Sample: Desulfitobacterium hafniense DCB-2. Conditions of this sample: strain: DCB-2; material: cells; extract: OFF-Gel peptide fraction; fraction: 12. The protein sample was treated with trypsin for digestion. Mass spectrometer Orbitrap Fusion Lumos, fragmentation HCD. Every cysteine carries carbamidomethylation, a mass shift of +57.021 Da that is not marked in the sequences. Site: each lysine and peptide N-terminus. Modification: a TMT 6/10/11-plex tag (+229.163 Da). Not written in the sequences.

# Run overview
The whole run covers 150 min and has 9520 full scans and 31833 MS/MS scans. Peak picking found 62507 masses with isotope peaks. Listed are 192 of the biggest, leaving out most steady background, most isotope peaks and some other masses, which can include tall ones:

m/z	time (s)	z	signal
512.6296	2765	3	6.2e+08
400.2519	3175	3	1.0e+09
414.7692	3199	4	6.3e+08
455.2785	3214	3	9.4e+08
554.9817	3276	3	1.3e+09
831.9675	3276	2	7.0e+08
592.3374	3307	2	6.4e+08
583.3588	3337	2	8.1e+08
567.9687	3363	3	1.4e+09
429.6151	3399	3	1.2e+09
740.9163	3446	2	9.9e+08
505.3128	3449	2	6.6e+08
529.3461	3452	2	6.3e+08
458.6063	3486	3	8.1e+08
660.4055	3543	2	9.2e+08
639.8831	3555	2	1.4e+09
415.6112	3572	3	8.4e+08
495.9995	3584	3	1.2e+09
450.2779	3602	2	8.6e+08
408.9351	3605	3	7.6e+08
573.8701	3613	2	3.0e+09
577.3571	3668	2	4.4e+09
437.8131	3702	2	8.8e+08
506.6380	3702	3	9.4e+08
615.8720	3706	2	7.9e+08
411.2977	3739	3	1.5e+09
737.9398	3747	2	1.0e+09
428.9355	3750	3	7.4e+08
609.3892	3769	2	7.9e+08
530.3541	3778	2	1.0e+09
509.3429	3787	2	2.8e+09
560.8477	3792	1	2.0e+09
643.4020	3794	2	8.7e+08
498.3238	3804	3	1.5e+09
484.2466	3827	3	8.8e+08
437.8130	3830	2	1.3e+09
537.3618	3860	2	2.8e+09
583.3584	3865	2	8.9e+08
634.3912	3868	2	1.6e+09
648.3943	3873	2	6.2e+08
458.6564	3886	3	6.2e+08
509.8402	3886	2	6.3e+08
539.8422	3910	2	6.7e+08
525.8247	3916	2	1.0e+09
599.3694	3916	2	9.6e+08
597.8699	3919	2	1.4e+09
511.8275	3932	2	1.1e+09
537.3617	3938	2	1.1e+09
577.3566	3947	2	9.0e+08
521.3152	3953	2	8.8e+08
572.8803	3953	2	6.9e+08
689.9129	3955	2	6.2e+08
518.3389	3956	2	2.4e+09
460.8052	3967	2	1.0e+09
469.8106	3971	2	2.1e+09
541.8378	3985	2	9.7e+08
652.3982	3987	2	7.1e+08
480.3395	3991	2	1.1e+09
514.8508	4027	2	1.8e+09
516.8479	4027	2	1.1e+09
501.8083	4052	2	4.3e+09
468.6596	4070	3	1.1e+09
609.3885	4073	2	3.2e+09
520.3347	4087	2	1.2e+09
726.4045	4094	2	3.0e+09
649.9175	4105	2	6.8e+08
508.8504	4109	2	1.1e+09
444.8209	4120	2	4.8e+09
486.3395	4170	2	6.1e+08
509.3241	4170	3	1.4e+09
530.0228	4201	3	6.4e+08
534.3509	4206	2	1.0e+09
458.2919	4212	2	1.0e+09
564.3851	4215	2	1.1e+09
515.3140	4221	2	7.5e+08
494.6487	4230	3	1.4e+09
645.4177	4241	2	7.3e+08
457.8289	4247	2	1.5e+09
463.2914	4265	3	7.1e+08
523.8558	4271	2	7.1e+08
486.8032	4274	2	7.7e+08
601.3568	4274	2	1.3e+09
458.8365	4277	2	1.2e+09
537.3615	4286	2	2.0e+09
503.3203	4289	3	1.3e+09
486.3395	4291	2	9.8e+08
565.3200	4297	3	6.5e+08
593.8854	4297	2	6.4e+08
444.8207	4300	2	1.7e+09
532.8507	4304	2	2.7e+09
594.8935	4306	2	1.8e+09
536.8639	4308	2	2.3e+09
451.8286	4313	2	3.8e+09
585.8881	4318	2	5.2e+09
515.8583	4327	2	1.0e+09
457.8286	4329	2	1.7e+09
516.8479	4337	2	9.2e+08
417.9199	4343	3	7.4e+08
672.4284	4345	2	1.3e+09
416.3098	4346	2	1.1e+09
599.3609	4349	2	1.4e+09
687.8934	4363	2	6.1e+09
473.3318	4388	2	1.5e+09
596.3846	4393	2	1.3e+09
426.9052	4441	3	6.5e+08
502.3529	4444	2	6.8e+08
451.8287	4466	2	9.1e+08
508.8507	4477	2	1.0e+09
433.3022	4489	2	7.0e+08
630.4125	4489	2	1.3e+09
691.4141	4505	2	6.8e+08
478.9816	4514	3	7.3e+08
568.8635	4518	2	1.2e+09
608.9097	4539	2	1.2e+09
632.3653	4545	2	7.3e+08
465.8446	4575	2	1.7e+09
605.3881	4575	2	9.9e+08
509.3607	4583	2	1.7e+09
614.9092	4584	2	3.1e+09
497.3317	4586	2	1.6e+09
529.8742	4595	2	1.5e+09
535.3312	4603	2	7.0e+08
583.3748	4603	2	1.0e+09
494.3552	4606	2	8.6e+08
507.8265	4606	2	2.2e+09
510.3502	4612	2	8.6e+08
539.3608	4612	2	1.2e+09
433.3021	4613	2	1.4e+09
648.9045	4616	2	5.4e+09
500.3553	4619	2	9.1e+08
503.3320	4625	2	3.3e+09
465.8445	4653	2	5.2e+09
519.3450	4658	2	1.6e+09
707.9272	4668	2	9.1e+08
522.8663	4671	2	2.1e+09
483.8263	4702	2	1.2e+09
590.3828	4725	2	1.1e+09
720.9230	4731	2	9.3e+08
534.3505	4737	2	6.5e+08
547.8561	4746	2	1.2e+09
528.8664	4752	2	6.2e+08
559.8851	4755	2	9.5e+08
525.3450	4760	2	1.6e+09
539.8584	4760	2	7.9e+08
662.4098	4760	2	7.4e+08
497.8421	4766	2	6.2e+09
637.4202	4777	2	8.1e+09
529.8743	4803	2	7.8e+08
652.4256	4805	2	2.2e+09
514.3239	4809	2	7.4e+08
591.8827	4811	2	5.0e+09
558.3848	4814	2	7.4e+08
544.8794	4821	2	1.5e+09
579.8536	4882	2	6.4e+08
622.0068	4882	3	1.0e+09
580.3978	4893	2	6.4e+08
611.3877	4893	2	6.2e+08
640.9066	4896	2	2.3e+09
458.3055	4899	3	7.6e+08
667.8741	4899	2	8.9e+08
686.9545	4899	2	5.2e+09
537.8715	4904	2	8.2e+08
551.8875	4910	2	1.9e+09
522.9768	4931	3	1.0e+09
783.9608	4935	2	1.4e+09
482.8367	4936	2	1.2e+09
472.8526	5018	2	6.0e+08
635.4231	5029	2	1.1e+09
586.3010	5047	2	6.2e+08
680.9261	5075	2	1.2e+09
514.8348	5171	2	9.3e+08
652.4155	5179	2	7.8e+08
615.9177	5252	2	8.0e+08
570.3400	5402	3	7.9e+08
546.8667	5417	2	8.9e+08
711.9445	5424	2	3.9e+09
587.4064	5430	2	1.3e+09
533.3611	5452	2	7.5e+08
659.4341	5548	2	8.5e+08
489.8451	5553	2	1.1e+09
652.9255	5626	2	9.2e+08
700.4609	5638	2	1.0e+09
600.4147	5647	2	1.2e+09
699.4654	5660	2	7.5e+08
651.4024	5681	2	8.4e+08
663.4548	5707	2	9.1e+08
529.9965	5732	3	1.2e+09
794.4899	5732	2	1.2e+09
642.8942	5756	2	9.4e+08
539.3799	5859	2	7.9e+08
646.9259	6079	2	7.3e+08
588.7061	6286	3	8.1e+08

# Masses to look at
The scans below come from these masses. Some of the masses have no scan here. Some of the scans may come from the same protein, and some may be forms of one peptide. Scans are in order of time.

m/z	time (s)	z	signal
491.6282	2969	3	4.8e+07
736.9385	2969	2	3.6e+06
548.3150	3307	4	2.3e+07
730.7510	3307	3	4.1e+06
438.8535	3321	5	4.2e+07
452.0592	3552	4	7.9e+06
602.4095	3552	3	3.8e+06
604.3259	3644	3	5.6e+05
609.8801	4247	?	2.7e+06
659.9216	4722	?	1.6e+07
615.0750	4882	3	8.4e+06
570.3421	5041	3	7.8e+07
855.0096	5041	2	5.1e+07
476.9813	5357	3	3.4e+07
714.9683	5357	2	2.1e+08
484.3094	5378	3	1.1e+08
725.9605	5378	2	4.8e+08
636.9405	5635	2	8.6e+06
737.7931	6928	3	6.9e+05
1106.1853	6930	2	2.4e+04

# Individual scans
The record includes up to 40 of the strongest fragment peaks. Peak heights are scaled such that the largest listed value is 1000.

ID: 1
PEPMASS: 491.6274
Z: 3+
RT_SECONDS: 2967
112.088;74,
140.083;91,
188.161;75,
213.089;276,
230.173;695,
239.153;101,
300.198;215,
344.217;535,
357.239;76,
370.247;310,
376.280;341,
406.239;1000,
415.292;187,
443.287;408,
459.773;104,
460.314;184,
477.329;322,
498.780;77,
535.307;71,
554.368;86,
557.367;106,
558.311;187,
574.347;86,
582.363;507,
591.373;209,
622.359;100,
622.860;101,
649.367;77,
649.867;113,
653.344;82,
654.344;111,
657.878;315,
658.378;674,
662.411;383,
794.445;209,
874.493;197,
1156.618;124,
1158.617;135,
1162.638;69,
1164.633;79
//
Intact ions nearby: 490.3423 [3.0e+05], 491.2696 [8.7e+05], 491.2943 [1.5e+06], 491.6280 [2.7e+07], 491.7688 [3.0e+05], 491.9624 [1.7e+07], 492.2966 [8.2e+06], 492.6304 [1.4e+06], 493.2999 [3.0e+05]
Peak annotations: 376.280 y1 +K | 477.329 y2 +T | 591.373 y3 +N | 662.411 y4 +A | 874.493 y6 +PD | 344.217 b1 +N | 443.287 b2 +V | 300.198 b3++ +R | 406.239 b5++ +PD | 498.780 b7++ +AN | 574.347 y3-NH3 | 582.363 b3-NH3 | 794.445 b5-NH3 | 415.292 a2 | 213.089 internal-PD | 112.088 R-NH3 immonium | 230.173 whole tag
Peptide candidates: {"NVRPDANTK": 0.99}
Protein: Translation initiation factor IF-2 (infB, Q24UI6)

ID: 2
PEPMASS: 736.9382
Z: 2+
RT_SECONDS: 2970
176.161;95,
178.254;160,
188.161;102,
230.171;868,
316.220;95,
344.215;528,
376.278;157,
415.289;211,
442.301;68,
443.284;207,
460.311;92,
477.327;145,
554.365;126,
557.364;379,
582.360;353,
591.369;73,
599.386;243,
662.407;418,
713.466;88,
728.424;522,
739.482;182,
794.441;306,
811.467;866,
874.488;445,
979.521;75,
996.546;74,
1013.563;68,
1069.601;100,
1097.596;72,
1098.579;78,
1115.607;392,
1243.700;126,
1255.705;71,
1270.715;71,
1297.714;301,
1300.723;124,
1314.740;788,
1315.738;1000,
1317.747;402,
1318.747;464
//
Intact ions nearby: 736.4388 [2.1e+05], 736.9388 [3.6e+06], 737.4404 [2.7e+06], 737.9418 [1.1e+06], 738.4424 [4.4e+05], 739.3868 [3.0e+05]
The same neutral mass as scan 1, at another charge and at about the same time. Recurring here: scan 1's b1, b2, y1, y2, y3, y4 and y6.
Peak annotations: 376.278 y1 +K | 477.327 y2 +T | 591.369 y3 +N | 662.407 y4 +A | 874.488 y6 +PD | 344.215 b1 +N | 443.284 b2 +V | 599.386 b3 +R | 811.467 b5 +PD | 996.546 b7 +AN | 1097.596 b8 +T | 1013.563 y7-NH3 | 582.360 b3-NH3 | 794.441 b5-NH3 | 979.521 b7-NH3 | 316.220 a1 | 415.289 a2 | 1069.601 a8 | 728.424 precursor-NH3++ | 230.171 whole tag
Peptide candidates: {"NVRPDANTK": 0.99}
Protein: Translation initiation factor IF-2 (infB, Q24UI6)

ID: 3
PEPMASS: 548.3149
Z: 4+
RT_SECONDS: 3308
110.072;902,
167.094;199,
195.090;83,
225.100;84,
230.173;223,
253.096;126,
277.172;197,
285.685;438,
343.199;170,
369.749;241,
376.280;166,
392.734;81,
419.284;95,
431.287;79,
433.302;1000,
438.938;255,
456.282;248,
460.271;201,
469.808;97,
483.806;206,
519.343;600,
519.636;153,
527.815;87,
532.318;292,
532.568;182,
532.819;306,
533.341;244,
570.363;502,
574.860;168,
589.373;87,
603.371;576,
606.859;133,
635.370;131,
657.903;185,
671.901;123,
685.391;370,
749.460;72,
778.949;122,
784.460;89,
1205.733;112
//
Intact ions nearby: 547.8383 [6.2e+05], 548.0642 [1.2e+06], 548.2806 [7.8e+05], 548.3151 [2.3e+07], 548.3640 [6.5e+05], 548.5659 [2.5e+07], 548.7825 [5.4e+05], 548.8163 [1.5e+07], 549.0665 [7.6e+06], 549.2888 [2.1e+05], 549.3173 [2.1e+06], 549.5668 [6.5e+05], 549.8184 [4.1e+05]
Peak annotations: 376.280 y1 +K | 433.302 y2 +G | 685.391 y4 +DH | 343.199 y4++ | 784.460 y5 +V | 392.734 y5++ | 570.363 b3 +SRP | 285.685 b3++ | 483.806 b7++ | 533.341 b8++ +V | 606.859 b9++ +M[Oxidation] | 635.370 b10++ +G | 456.282 b2-NH3 | 277.172 b3-NH3++ | 749.460 b5-NH3 | 1205.733 b10-CH4SO | 532.318 precursor-CH4SO++++ | 167.094 internal-GH-CO | 195.090 internal-GH | 225.100 internal-DH-CO | 253.096 internal-DH | 110.072 H immonium | 230.173 whole tag | 532.568 precursor-CH4SO++++ iso1 | 532.819 precursor-CH4SO++++ iso2
Peptide candidates: {"SRPPVVTVM[Oxidation]GHVDHGK": 0.99}
Protein: Translation initiation factor IF-2 (infB, Q24UI6)

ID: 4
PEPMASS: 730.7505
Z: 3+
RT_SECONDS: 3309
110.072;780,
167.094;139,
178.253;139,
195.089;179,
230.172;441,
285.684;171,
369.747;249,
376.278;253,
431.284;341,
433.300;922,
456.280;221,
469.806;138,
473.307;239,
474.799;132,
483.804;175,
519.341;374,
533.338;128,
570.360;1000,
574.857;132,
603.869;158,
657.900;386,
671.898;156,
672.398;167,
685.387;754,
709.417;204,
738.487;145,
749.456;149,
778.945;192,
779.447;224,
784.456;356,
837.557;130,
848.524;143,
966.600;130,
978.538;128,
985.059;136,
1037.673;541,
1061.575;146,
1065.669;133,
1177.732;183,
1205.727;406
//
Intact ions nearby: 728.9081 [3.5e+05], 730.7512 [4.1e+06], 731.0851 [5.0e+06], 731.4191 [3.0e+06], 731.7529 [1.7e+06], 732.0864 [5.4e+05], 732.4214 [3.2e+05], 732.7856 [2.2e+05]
The same neutral mass as scan 3, at another charge and at about the same time. Recurring here: that scan's b3, b3++, b7++, b8++, y1, y2, y4 and y5.
Peak annotations: 376.278 y1 +K | 433.300 y2 +G | 685.387 y4 +DH | 784.456 y5 +V | 978.538 y7 +GH | 473.307 b2 +SR | 570.360 b3 +P | 285.684 b3++ | 966.600 b7 | 483.804 b7++ | 1065.669 b8 +V | 533.338 b8++ | 1061.575 y8-CH4SO | 456.280 b2-NH3 | 749.456 b5-NH3 | 848.524 b6-NH3 | 474.799 b7-H2O++ | 1205.727 b10-CH4SO | 1037.673 a8 | 709.417 precursor-CH4SO+++ | 167.094 internal-GH-CO | 195.089 internal-GH | 110.072 H immonium | 230.172 whole tag
Peptide candidates: {"SRPPVVTVM[Oxidation]GHVDHGK": 0.99}
Protein: Translation initiation factor IF-2 (infB, Q24UI6)

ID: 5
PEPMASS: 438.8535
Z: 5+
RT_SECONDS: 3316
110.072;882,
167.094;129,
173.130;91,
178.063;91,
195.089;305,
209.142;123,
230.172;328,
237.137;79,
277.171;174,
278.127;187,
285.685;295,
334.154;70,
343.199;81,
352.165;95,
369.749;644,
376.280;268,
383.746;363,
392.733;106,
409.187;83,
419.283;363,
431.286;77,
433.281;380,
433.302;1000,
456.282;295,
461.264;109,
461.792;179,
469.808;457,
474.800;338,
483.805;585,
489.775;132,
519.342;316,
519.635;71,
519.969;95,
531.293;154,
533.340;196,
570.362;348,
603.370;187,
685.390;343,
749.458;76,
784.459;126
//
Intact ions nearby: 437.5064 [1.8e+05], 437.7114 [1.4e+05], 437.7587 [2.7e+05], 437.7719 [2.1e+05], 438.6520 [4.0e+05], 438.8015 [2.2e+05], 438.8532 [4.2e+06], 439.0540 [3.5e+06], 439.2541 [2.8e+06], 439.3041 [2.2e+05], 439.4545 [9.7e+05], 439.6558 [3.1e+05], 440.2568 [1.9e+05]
Same neutral mass as scan 3, in a different charge state and at about the same time. The peaks in common include that scan's b7++, b8++, y1, y2, y4, y4++, y5 and y5++.
Peak annotations: 376.280 y1 +K | 433.302 y2 +G | 685.390 y4 +DH | 343.199 y4++ | 784.459 y5 +V | 392.733 y5++ | 461.264 y6++ +H | 489.775 y7++ +G | 570.362 b3 +SRP | 285.685 b3++ | 383.746 b5++ +PV | 433.281 b6++ +V | 483.805 b7++ +T | 533.340 b8++ +V | 456.282 b2-NH3 | 277.171 b3-NH3++ | 749.458 b5-NH3 | 474.800 b7-H2O++ | 167.094 internal-GH-CO | 195.089 internal-GH | 209.142 internal-HV-CO | 237.137 internal-HV | 352.165 internal-HVD | 409.187 internal-GHVD | 110.072 H immonium | 230.172 whole tag
Peptide candidates: {"SRPPVVTVM[Oxidation]GHVDHGK": 0.99}
Protein: Translation initiation factor IF-2 (infB, Q24UI6)

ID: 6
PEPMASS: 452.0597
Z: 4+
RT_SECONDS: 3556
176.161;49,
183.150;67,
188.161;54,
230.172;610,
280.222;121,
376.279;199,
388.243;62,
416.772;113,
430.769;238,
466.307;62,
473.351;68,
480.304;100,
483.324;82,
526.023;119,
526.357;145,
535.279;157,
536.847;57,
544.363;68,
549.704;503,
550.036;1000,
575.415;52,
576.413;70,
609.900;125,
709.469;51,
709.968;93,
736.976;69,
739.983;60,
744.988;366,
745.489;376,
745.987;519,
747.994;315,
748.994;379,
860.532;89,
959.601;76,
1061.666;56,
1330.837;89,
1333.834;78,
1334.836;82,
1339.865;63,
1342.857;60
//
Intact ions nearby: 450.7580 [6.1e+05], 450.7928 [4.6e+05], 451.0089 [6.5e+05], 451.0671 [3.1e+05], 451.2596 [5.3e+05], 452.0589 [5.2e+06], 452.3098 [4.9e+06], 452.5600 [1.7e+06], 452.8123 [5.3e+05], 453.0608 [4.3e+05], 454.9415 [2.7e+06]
Peak annotations: 376.279 y1 +K | 473.351 y4++ +VIK | 609.900 y7++ +SGE | 860.532 b4 | 430.769 b4++ | 959.601 b5 +V | 480.304 b5++ | 536.847 b6++ +I | 230.172 whole tag
Peptide candidates: {"KSGEVIKK": 0.90}
Protein: Translation initiation factor IF-2 (infB, Q24UI6)

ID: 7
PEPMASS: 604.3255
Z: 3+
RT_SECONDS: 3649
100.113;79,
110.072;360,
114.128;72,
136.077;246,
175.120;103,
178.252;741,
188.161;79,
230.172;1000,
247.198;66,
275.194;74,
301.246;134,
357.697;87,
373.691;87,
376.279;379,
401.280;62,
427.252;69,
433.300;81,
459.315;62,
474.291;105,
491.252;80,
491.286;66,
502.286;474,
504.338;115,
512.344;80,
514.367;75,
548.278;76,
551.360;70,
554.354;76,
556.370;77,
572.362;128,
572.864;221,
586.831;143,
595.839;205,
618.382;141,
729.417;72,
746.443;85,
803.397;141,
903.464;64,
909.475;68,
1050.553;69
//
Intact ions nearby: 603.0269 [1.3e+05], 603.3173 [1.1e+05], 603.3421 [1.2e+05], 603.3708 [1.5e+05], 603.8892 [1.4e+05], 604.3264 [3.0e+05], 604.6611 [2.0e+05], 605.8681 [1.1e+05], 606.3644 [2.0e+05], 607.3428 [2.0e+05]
Peak annotations: 376.279 y1 +K | 504.338 y2 +Q | 618.382 y3 +N | 746.443 y4 +Q | 502.286 b3 +TGN | 803.397 b6 +PM[Oxidation]G | 729.417 y4-NH3 | 474.291 a3 | 136.077 Y immonium | 230.172 whole tag
Peptide candidates: {"TGNPM[Oxidation]GYVQNQK": 0.90}
Protein: Uncharacterized protein (Dhaf_3180, B8G1E8)

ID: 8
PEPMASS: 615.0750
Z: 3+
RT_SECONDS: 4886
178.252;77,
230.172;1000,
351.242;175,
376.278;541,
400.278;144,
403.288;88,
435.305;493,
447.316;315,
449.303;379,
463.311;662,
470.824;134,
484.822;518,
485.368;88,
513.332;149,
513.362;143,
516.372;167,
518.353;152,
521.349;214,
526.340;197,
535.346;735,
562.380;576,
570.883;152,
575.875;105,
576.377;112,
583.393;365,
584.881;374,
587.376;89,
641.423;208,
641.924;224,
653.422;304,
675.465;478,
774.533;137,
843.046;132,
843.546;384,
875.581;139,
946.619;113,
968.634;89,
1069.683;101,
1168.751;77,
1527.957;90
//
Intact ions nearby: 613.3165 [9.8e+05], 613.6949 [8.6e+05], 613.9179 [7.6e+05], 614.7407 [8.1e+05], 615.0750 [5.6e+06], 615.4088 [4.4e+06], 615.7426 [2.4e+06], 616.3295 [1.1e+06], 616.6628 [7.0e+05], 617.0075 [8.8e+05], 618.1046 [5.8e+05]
Peak annotations: 376.278 y1 +K | 463.311 y2 +S | 562.380 y3 +V | 675.465 y4 +L | 774.533 y5 +V | 875.581 y6 +T | 946.619 y7 +A | 351.242 b3++ +GKG | 449.303 b5++ +PV | 968.634 b6 +A | 484.822 b6++ | 1069.683 b7 +T | 535.346 b7++ | 1168.751 b8 +V | 584.881 b8++ | 641.423 b9++ +L | 526.340 b7-H2O++ | 575.875 b8-H2O++ | 230.172 whole tag | 576.377 b8-H2O++ iso1 | 641.924 b9++ iso1
Peptide candidates: {"GKGPVATVLVSK": 0.99}
Protein: Translation initiation factor IF-2 (infB, Q24UI6)

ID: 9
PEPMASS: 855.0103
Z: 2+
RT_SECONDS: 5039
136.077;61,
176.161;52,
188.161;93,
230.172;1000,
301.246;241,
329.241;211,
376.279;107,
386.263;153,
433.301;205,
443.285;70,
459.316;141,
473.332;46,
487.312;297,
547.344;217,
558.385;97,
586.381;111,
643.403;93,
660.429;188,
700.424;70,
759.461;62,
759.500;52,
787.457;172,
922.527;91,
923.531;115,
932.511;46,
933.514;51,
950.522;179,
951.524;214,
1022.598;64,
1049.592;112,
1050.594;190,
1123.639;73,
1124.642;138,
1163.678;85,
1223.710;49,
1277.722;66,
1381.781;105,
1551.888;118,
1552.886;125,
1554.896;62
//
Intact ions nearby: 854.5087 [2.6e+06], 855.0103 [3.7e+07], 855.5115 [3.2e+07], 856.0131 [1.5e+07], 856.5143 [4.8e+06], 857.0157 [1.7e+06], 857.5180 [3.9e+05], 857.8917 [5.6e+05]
Peak annotations: 376.279 y1 +K | 433.301 y2 +G | 547.344 y3 +N | 660.429 y4 +L | 759.500 y5 +V | 1123.639 y9 | 329.241 b1 +V | 386.263 b2 +G | 487.312 b3 +T | 586.381 b4 +V | 643.403 b5 +G | 700.424 b6 +G | 787.457 b7 +S | 950.522 b8 +Y | 1049.592 b9 +V | 932.511 b8-H2O | 301.246 a1 | 459.316 a3 | 558.385 a4 | 759.461 a7 | 922.527 a8 | 136.077 Y immonium | 230.172 whole tag | 933.514 b8-H2O iso1 | 951.524 b8 iso1
Peptide candidates: {"VGTVGGSYVLNGK": 0.99}
Protein: Translation initiation factor IF-2 (infB, Q24UI6)

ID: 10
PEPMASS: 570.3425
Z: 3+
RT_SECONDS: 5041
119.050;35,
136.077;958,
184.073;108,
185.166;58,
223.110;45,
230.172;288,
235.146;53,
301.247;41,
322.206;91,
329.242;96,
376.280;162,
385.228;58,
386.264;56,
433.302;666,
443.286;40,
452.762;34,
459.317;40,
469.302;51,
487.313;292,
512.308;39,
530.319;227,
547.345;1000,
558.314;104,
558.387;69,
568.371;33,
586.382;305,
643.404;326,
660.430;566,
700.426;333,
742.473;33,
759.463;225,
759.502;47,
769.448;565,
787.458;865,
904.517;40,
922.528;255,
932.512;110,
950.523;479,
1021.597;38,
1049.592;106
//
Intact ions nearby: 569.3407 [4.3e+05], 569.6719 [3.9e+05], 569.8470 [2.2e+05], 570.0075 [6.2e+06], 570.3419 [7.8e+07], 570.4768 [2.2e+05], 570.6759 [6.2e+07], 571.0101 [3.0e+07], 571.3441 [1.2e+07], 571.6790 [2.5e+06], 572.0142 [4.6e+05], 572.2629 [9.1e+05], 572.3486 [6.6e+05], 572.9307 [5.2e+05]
The same neutral mass as scan 9, at another charge and at about the same time. Shared peaks include that scan's b7, b8, b9, y1, y2, y3, y4 and y5.
Peak annotations: 376.280 y1 +K | 433.302 y2 +G | 547.345 y3 +N | 660.430 y4 +L | 759.502 y5 +V | 329.242 b1 +V | 386.264 b2 +G | 487.313 b3 +T | 586.382 b4 +V | 643.404 b5 +G | 700.426 b6 +G | 787.458 b7 +S | 950.523 b8 +Y | 1049.592 b9 +V | 530.319 y3-NH3 | 322.206 y4-NH3++ | 742.473 y5-NH3 | 469.302 b3-H2O | 568.371 b4-H2O | 769.448 b7-H2O | 932.512 b8-H2O | 301.247 a1 | 459.317 a3 | 558.387 a4 | 759.463 a7 | 922.528 a8 | 1021.597 a9 | 136.077 Y immonium | 230.172 whole tag
Peptide candidates: {"VGTVGGSYVLNGK": 0.99}
Protein: Translation initiation factor IF-2 (infB, Q24UI6)

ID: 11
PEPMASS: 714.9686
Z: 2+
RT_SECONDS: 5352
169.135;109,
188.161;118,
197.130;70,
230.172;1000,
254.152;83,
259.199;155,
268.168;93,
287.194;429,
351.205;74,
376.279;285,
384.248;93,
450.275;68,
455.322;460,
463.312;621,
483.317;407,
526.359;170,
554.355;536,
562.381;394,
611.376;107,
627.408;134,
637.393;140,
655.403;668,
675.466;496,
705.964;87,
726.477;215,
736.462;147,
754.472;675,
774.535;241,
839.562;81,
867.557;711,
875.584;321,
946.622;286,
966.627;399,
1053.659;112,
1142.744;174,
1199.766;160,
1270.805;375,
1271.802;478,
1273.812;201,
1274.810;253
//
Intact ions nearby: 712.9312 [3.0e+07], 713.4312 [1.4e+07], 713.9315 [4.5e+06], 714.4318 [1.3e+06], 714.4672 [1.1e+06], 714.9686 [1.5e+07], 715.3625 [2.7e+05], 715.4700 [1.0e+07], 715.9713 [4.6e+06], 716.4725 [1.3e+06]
Compared with scan 8, the neutral mass is about 414.28 Da lighter. The peaks in common include scan 8's y1, y2, y3, y4, y5, y6 and y7. Moved by the same mass: scan 8's b6 to 554.355 (b4 here), b7 to 655.403 (b5 here), b8 to 754.472 (b6 here).
Peak annotations: 376.279 y1 +K | 463.312 y2 +S | 562.381 y3 +V | 675.466 y4 +L | 774.535 y5 +V | 875.584 y6 +T | 946.622 y7 +A | 1142.744 y9 +PV | 287.194 b1 +G | 384.248 b2 +P | 483.317 b3 +V | 554.355 b4 +A | 655.403 b5 +T | 754.472 b6 +V | 867.557 b7 +L | 966.627 b8 +V | 1053.659 b9 +S | 637.393 b5-H2O | 736.462 b6-H2O | 259.199 a1 | 455.322 a3 | 526.359 a4 | 627.408 a5 | 726.477 a6 | 839.562 a7 | 705.964 precursor-H2O++ | 169.135 internal-PV-CO | 197.130 internal-PV | 268.168 internal-PVA | 230.172 whole tag
Peptide candidates: {"GPVATVLVSK": 0.99}
Protein: Translation initiation factor IF-2 (infB, Q24UI6)

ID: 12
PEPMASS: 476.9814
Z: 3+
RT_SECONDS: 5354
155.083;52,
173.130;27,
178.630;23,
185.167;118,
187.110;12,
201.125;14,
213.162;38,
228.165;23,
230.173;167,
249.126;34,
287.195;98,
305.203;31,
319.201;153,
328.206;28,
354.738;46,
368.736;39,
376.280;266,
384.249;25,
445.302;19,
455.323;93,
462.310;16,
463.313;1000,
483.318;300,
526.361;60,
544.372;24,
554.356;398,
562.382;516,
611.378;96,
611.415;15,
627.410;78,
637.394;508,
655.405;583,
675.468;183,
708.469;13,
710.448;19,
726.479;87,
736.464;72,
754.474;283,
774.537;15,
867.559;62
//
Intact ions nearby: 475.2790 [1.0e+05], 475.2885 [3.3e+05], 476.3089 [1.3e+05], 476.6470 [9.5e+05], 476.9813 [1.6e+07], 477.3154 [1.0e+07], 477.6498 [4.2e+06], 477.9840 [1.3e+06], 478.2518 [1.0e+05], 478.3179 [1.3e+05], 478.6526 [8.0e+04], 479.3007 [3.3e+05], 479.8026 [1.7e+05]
Same neutral mass as scan 11, at another charge and at about the same time. The peaks in common include that scan's b5, b6, b7, y1, y2, y3, y4 and y5.
Peak annotations: 376.280 y1 +K | 463.313 y2 +S | 562.382 y3 +V | 675.468 y4 +L | 774.537 y5 +V | 287.195 b1 +G | 384.249 b2 +P | 483.318 b3 +V | 554.356 b4 +A | 655.405 b5 +T | 754.474 b6 +V | 867.559 b7 +L | 445.302 y2-H2O | 544.372 y3-H2O | 637.394 b5-H2O | 736.464 b6-H2O | 455.323 a3 | 526.361 a4 | 627.410 a5 | 726.479 a6 | 173.130 internal-TV-CO | 185.167 internal-VL-CO | 187.110 internal-VS | 201.125 internal-TV | 213.162 internal-VL | 230.173 whole tag
Peptide candidates: {"GPVATVLVSK": 0.99}
Protein: Translation initiation factor IF-2 (infB, Q24UI6)

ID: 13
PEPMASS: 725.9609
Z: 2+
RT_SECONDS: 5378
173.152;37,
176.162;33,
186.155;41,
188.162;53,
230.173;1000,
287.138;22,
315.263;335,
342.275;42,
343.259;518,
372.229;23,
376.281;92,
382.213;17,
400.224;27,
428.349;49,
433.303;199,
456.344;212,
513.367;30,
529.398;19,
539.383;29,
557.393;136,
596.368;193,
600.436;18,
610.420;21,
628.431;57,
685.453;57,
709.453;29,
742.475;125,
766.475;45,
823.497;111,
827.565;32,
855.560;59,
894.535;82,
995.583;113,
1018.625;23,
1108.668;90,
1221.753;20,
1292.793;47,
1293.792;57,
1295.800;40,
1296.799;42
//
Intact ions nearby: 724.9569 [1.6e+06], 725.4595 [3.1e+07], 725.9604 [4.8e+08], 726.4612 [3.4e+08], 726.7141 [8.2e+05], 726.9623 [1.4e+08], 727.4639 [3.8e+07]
Peak annotations: 376.281 y1 +K | 433.303 y2 +G | 596.368 y3 +Y | 709.453 y4 +I | 766.475 y5 +G | 823.497 y6 +G | 894.535 y7 +A | 995.583 y8 +T | 1108.668 y9 +I | 343.259 b1 +I | 456.344 b2 +I | 557.393 b3 +T | 628.431 b4 +A | 685.453 b5 +G | 742.475 b6 +G | 855.560 b7 +I | 1018.625 b8 +Y | 539.383 b3-H2O | 610.420 b4-H2O | 315.263 a1 | 428.349 a2 | 529.398 a3 | 600.436 a4 | 827.565 a7 | 287.138 internal-TAGG | 230.173 whole tag
Peptide candidates: {"IITAGGIYGK": 0.99}
Protein: Preprotein translocase, YajC subunit (Dhaf_3621, B8FQV1)

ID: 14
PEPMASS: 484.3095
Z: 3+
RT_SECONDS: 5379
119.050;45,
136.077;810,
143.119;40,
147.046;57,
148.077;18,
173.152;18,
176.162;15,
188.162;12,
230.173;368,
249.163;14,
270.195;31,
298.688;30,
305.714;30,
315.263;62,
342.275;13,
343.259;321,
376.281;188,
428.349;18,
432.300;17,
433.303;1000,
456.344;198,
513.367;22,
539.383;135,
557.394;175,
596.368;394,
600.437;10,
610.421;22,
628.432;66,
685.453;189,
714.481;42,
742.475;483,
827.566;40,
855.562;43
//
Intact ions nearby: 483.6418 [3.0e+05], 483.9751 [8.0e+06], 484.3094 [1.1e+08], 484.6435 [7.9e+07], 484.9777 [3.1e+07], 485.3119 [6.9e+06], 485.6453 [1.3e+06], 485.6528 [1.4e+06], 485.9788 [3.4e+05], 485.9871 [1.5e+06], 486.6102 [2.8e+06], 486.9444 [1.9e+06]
The same neutral mass as scan 13, in a different charge state and at about the same time. Recurring here: that scan's b3, b4, b5, b6, b7, y1, y2 and y3.
Peak annotations: 376.281 y1 +K | 433.303 y2 +G | 596.368 y3 +Y | 298.688 y3++ | 343.259 b1 +I | 456.344 b2 +I | 557.394 b3 +T | 628.432 b4 +A | 685.453 b5 +G | 742.475 b6 +G | 855.562 b7 +I | 539.383 b3-H2O | 610.421 b4-H2O | 315.263 a1 | 428.349 a2 | 600.437 a4 | 714.481 a6 | 827.566 a7 | 136.077 Y immonium | 230.173 whole tag
Peptide candidates: {"IITAGGIYGK": 0.99}
Protein: Preprotein translocase, YajC subunit (Dhaf_3621, B8FQV1)

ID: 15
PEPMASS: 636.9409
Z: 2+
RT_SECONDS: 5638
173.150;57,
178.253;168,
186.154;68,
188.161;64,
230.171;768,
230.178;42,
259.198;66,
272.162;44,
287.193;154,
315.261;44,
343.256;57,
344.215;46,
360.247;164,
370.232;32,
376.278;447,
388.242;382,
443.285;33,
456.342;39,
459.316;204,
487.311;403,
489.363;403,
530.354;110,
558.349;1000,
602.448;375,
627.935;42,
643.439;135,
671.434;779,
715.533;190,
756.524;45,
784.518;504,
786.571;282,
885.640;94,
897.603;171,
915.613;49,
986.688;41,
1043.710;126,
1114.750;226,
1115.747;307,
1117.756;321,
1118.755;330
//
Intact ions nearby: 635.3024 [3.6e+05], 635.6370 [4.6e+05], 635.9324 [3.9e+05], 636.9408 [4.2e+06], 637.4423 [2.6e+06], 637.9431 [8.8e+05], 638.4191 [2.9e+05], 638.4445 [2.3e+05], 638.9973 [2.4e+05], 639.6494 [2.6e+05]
Peak annotations: 376.278 y1 +K | 489.363 y2 +L | 602.448 y3 +I | 715.533 y4 +I | 786.571 y5 +A | 885.640 y6 +V | 986.688 y7 +T | 287.193 b1 +G | 388.242 b2 +T | 487.311 b3 +V | 558.349 b4 +A | 671.434 b5 +I | 784.518 b6 +I | 897.603 b7 +L | 370.232 b2-H2O | 259.198 a1 | 360.247 a2 | 459.316 a3 | 530.354 a4 | 643.439 a5 | 756.524 a6 | 627.935 precursor-H2O++ | 272.162 internal-TVA | 230.171 whole tag
Peptide candidates: {"GTVAIILK": 0.99}
Protein: Phage-like element pbsx protein XkdK (Dhaf_4803, B8FZ46)

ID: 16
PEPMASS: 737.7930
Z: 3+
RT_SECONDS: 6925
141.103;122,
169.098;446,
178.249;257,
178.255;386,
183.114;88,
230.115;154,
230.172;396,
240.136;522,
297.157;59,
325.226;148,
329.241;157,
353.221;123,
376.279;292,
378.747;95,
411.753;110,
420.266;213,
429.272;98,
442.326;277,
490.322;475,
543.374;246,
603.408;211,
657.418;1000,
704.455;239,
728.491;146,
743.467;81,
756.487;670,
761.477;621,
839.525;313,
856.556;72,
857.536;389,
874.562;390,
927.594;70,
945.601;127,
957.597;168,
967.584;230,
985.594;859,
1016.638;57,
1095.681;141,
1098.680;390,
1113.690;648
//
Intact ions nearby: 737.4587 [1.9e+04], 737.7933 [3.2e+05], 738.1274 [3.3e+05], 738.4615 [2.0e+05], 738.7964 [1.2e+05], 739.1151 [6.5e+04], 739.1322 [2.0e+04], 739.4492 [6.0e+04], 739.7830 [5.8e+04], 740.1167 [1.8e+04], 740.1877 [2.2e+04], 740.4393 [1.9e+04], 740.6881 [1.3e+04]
Peak annotations: 376.279 y1 +K | 490.322 y2 +N | 603.408 y3 +L | 704.455 y4 +T | 761.477 y5 +G | 874.562 y6 +L | 945.601 y7 +A | 1016.638 y8 +A | 1113.690 y9 +P | 329.241 b1 +V | 442.326 b2 +L | 543.374 b3 +T | 657.418 b4 +N | 756.487 b5 +V | 857.536 b6 +T | 985.594 b7 +Q | 1098.680 b8 +I | 743.467 y5-H2O | 856.556 y6-H2O | 429.272 y6-NH3++ | 927.594 y7-H2O | 1095.681 y9-H2O | 839.525 b6-H2O | 967.584 b7-H2O | 728.491 a5 | 957.597 a7 | 141.103 internal-PA-CO | 169.098 internal-PA | 230.115 internal-TQ | 240.136 internal-PAA | 353.221 internal-IPAA | 230.172 whole tag
Peptide candidates: {"VLTNVTQIPAALGTLNK": 0.99}
Protein: Phage-like element pbsx protein XkdK (Dhaf_4803, B8FZ46)

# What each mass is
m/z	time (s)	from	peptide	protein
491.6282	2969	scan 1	NVRPDANTK	infB
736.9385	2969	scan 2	NVRPDANTK	infB
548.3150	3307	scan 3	SRPPVVTVM[Oxidation]GHVDHGK	infB
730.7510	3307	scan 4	SRPPVVTVM[Oxidation]GHVDHGK	infB
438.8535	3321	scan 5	SRPPVVTVM[Oxidation]GHVDHGK	infB
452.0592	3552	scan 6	KSGEVIKK	infB
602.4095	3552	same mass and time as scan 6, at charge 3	KSGEVIKK	infB
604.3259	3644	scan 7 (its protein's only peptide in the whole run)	TGNPM[Oxidation]GYVQNQK	Uncharacterized protein (B8G1E8) (rests on one peptide)
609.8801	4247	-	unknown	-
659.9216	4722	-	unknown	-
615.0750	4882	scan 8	GKGPVATVLVSK	infB
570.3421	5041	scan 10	VGTVGGSYVLNGK	infB
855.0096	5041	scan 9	VGTVGGSYVLNGK	infB
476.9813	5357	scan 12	GPVATVLVSK	infB
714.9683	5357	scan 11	GPVATVLVSK	infB
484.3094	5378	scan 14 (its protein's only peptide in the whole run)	IITAGGIYGK	Preprotein translocase, YajC subunit (B8FQV1) (rests on one peptide)
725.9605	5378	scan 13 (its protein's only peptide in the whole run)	IITAGGIYGK	Preprotein translocase, YajC subunit (B8FQV1) (rests on one peptide)
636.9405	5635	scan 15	GTVAIILK	Phage-like element pbsx protein XkdK (B8FZ46)
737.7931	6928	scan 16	VLTNVTQIPAALGTLNK	Phage-like element pbsx protein XkdK (B8FZ46)
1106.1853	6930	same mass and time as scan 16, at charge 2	VLTNVTQIPAALGTLNK	Phage-like element pbsx protein XkdK (B8FZ46)

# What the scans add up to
- Scans 1, 2, 3, 4, 5, 6, 8, 9, 10, 11 and 12: 6 peptides of Translation initiation factor IF-2 (infB, Q24UI6). These scans cover residues 411-418, 471-486, 659-670, 829-837 and 891-903 of its 971 residues.
- Scans 15 and 16: 2 peptides of Phage-like element pbsx protein XkdK (Dhaf_4803, B8FZ46). These scans cover residues 24-31 and 42-58 of its 356 residues.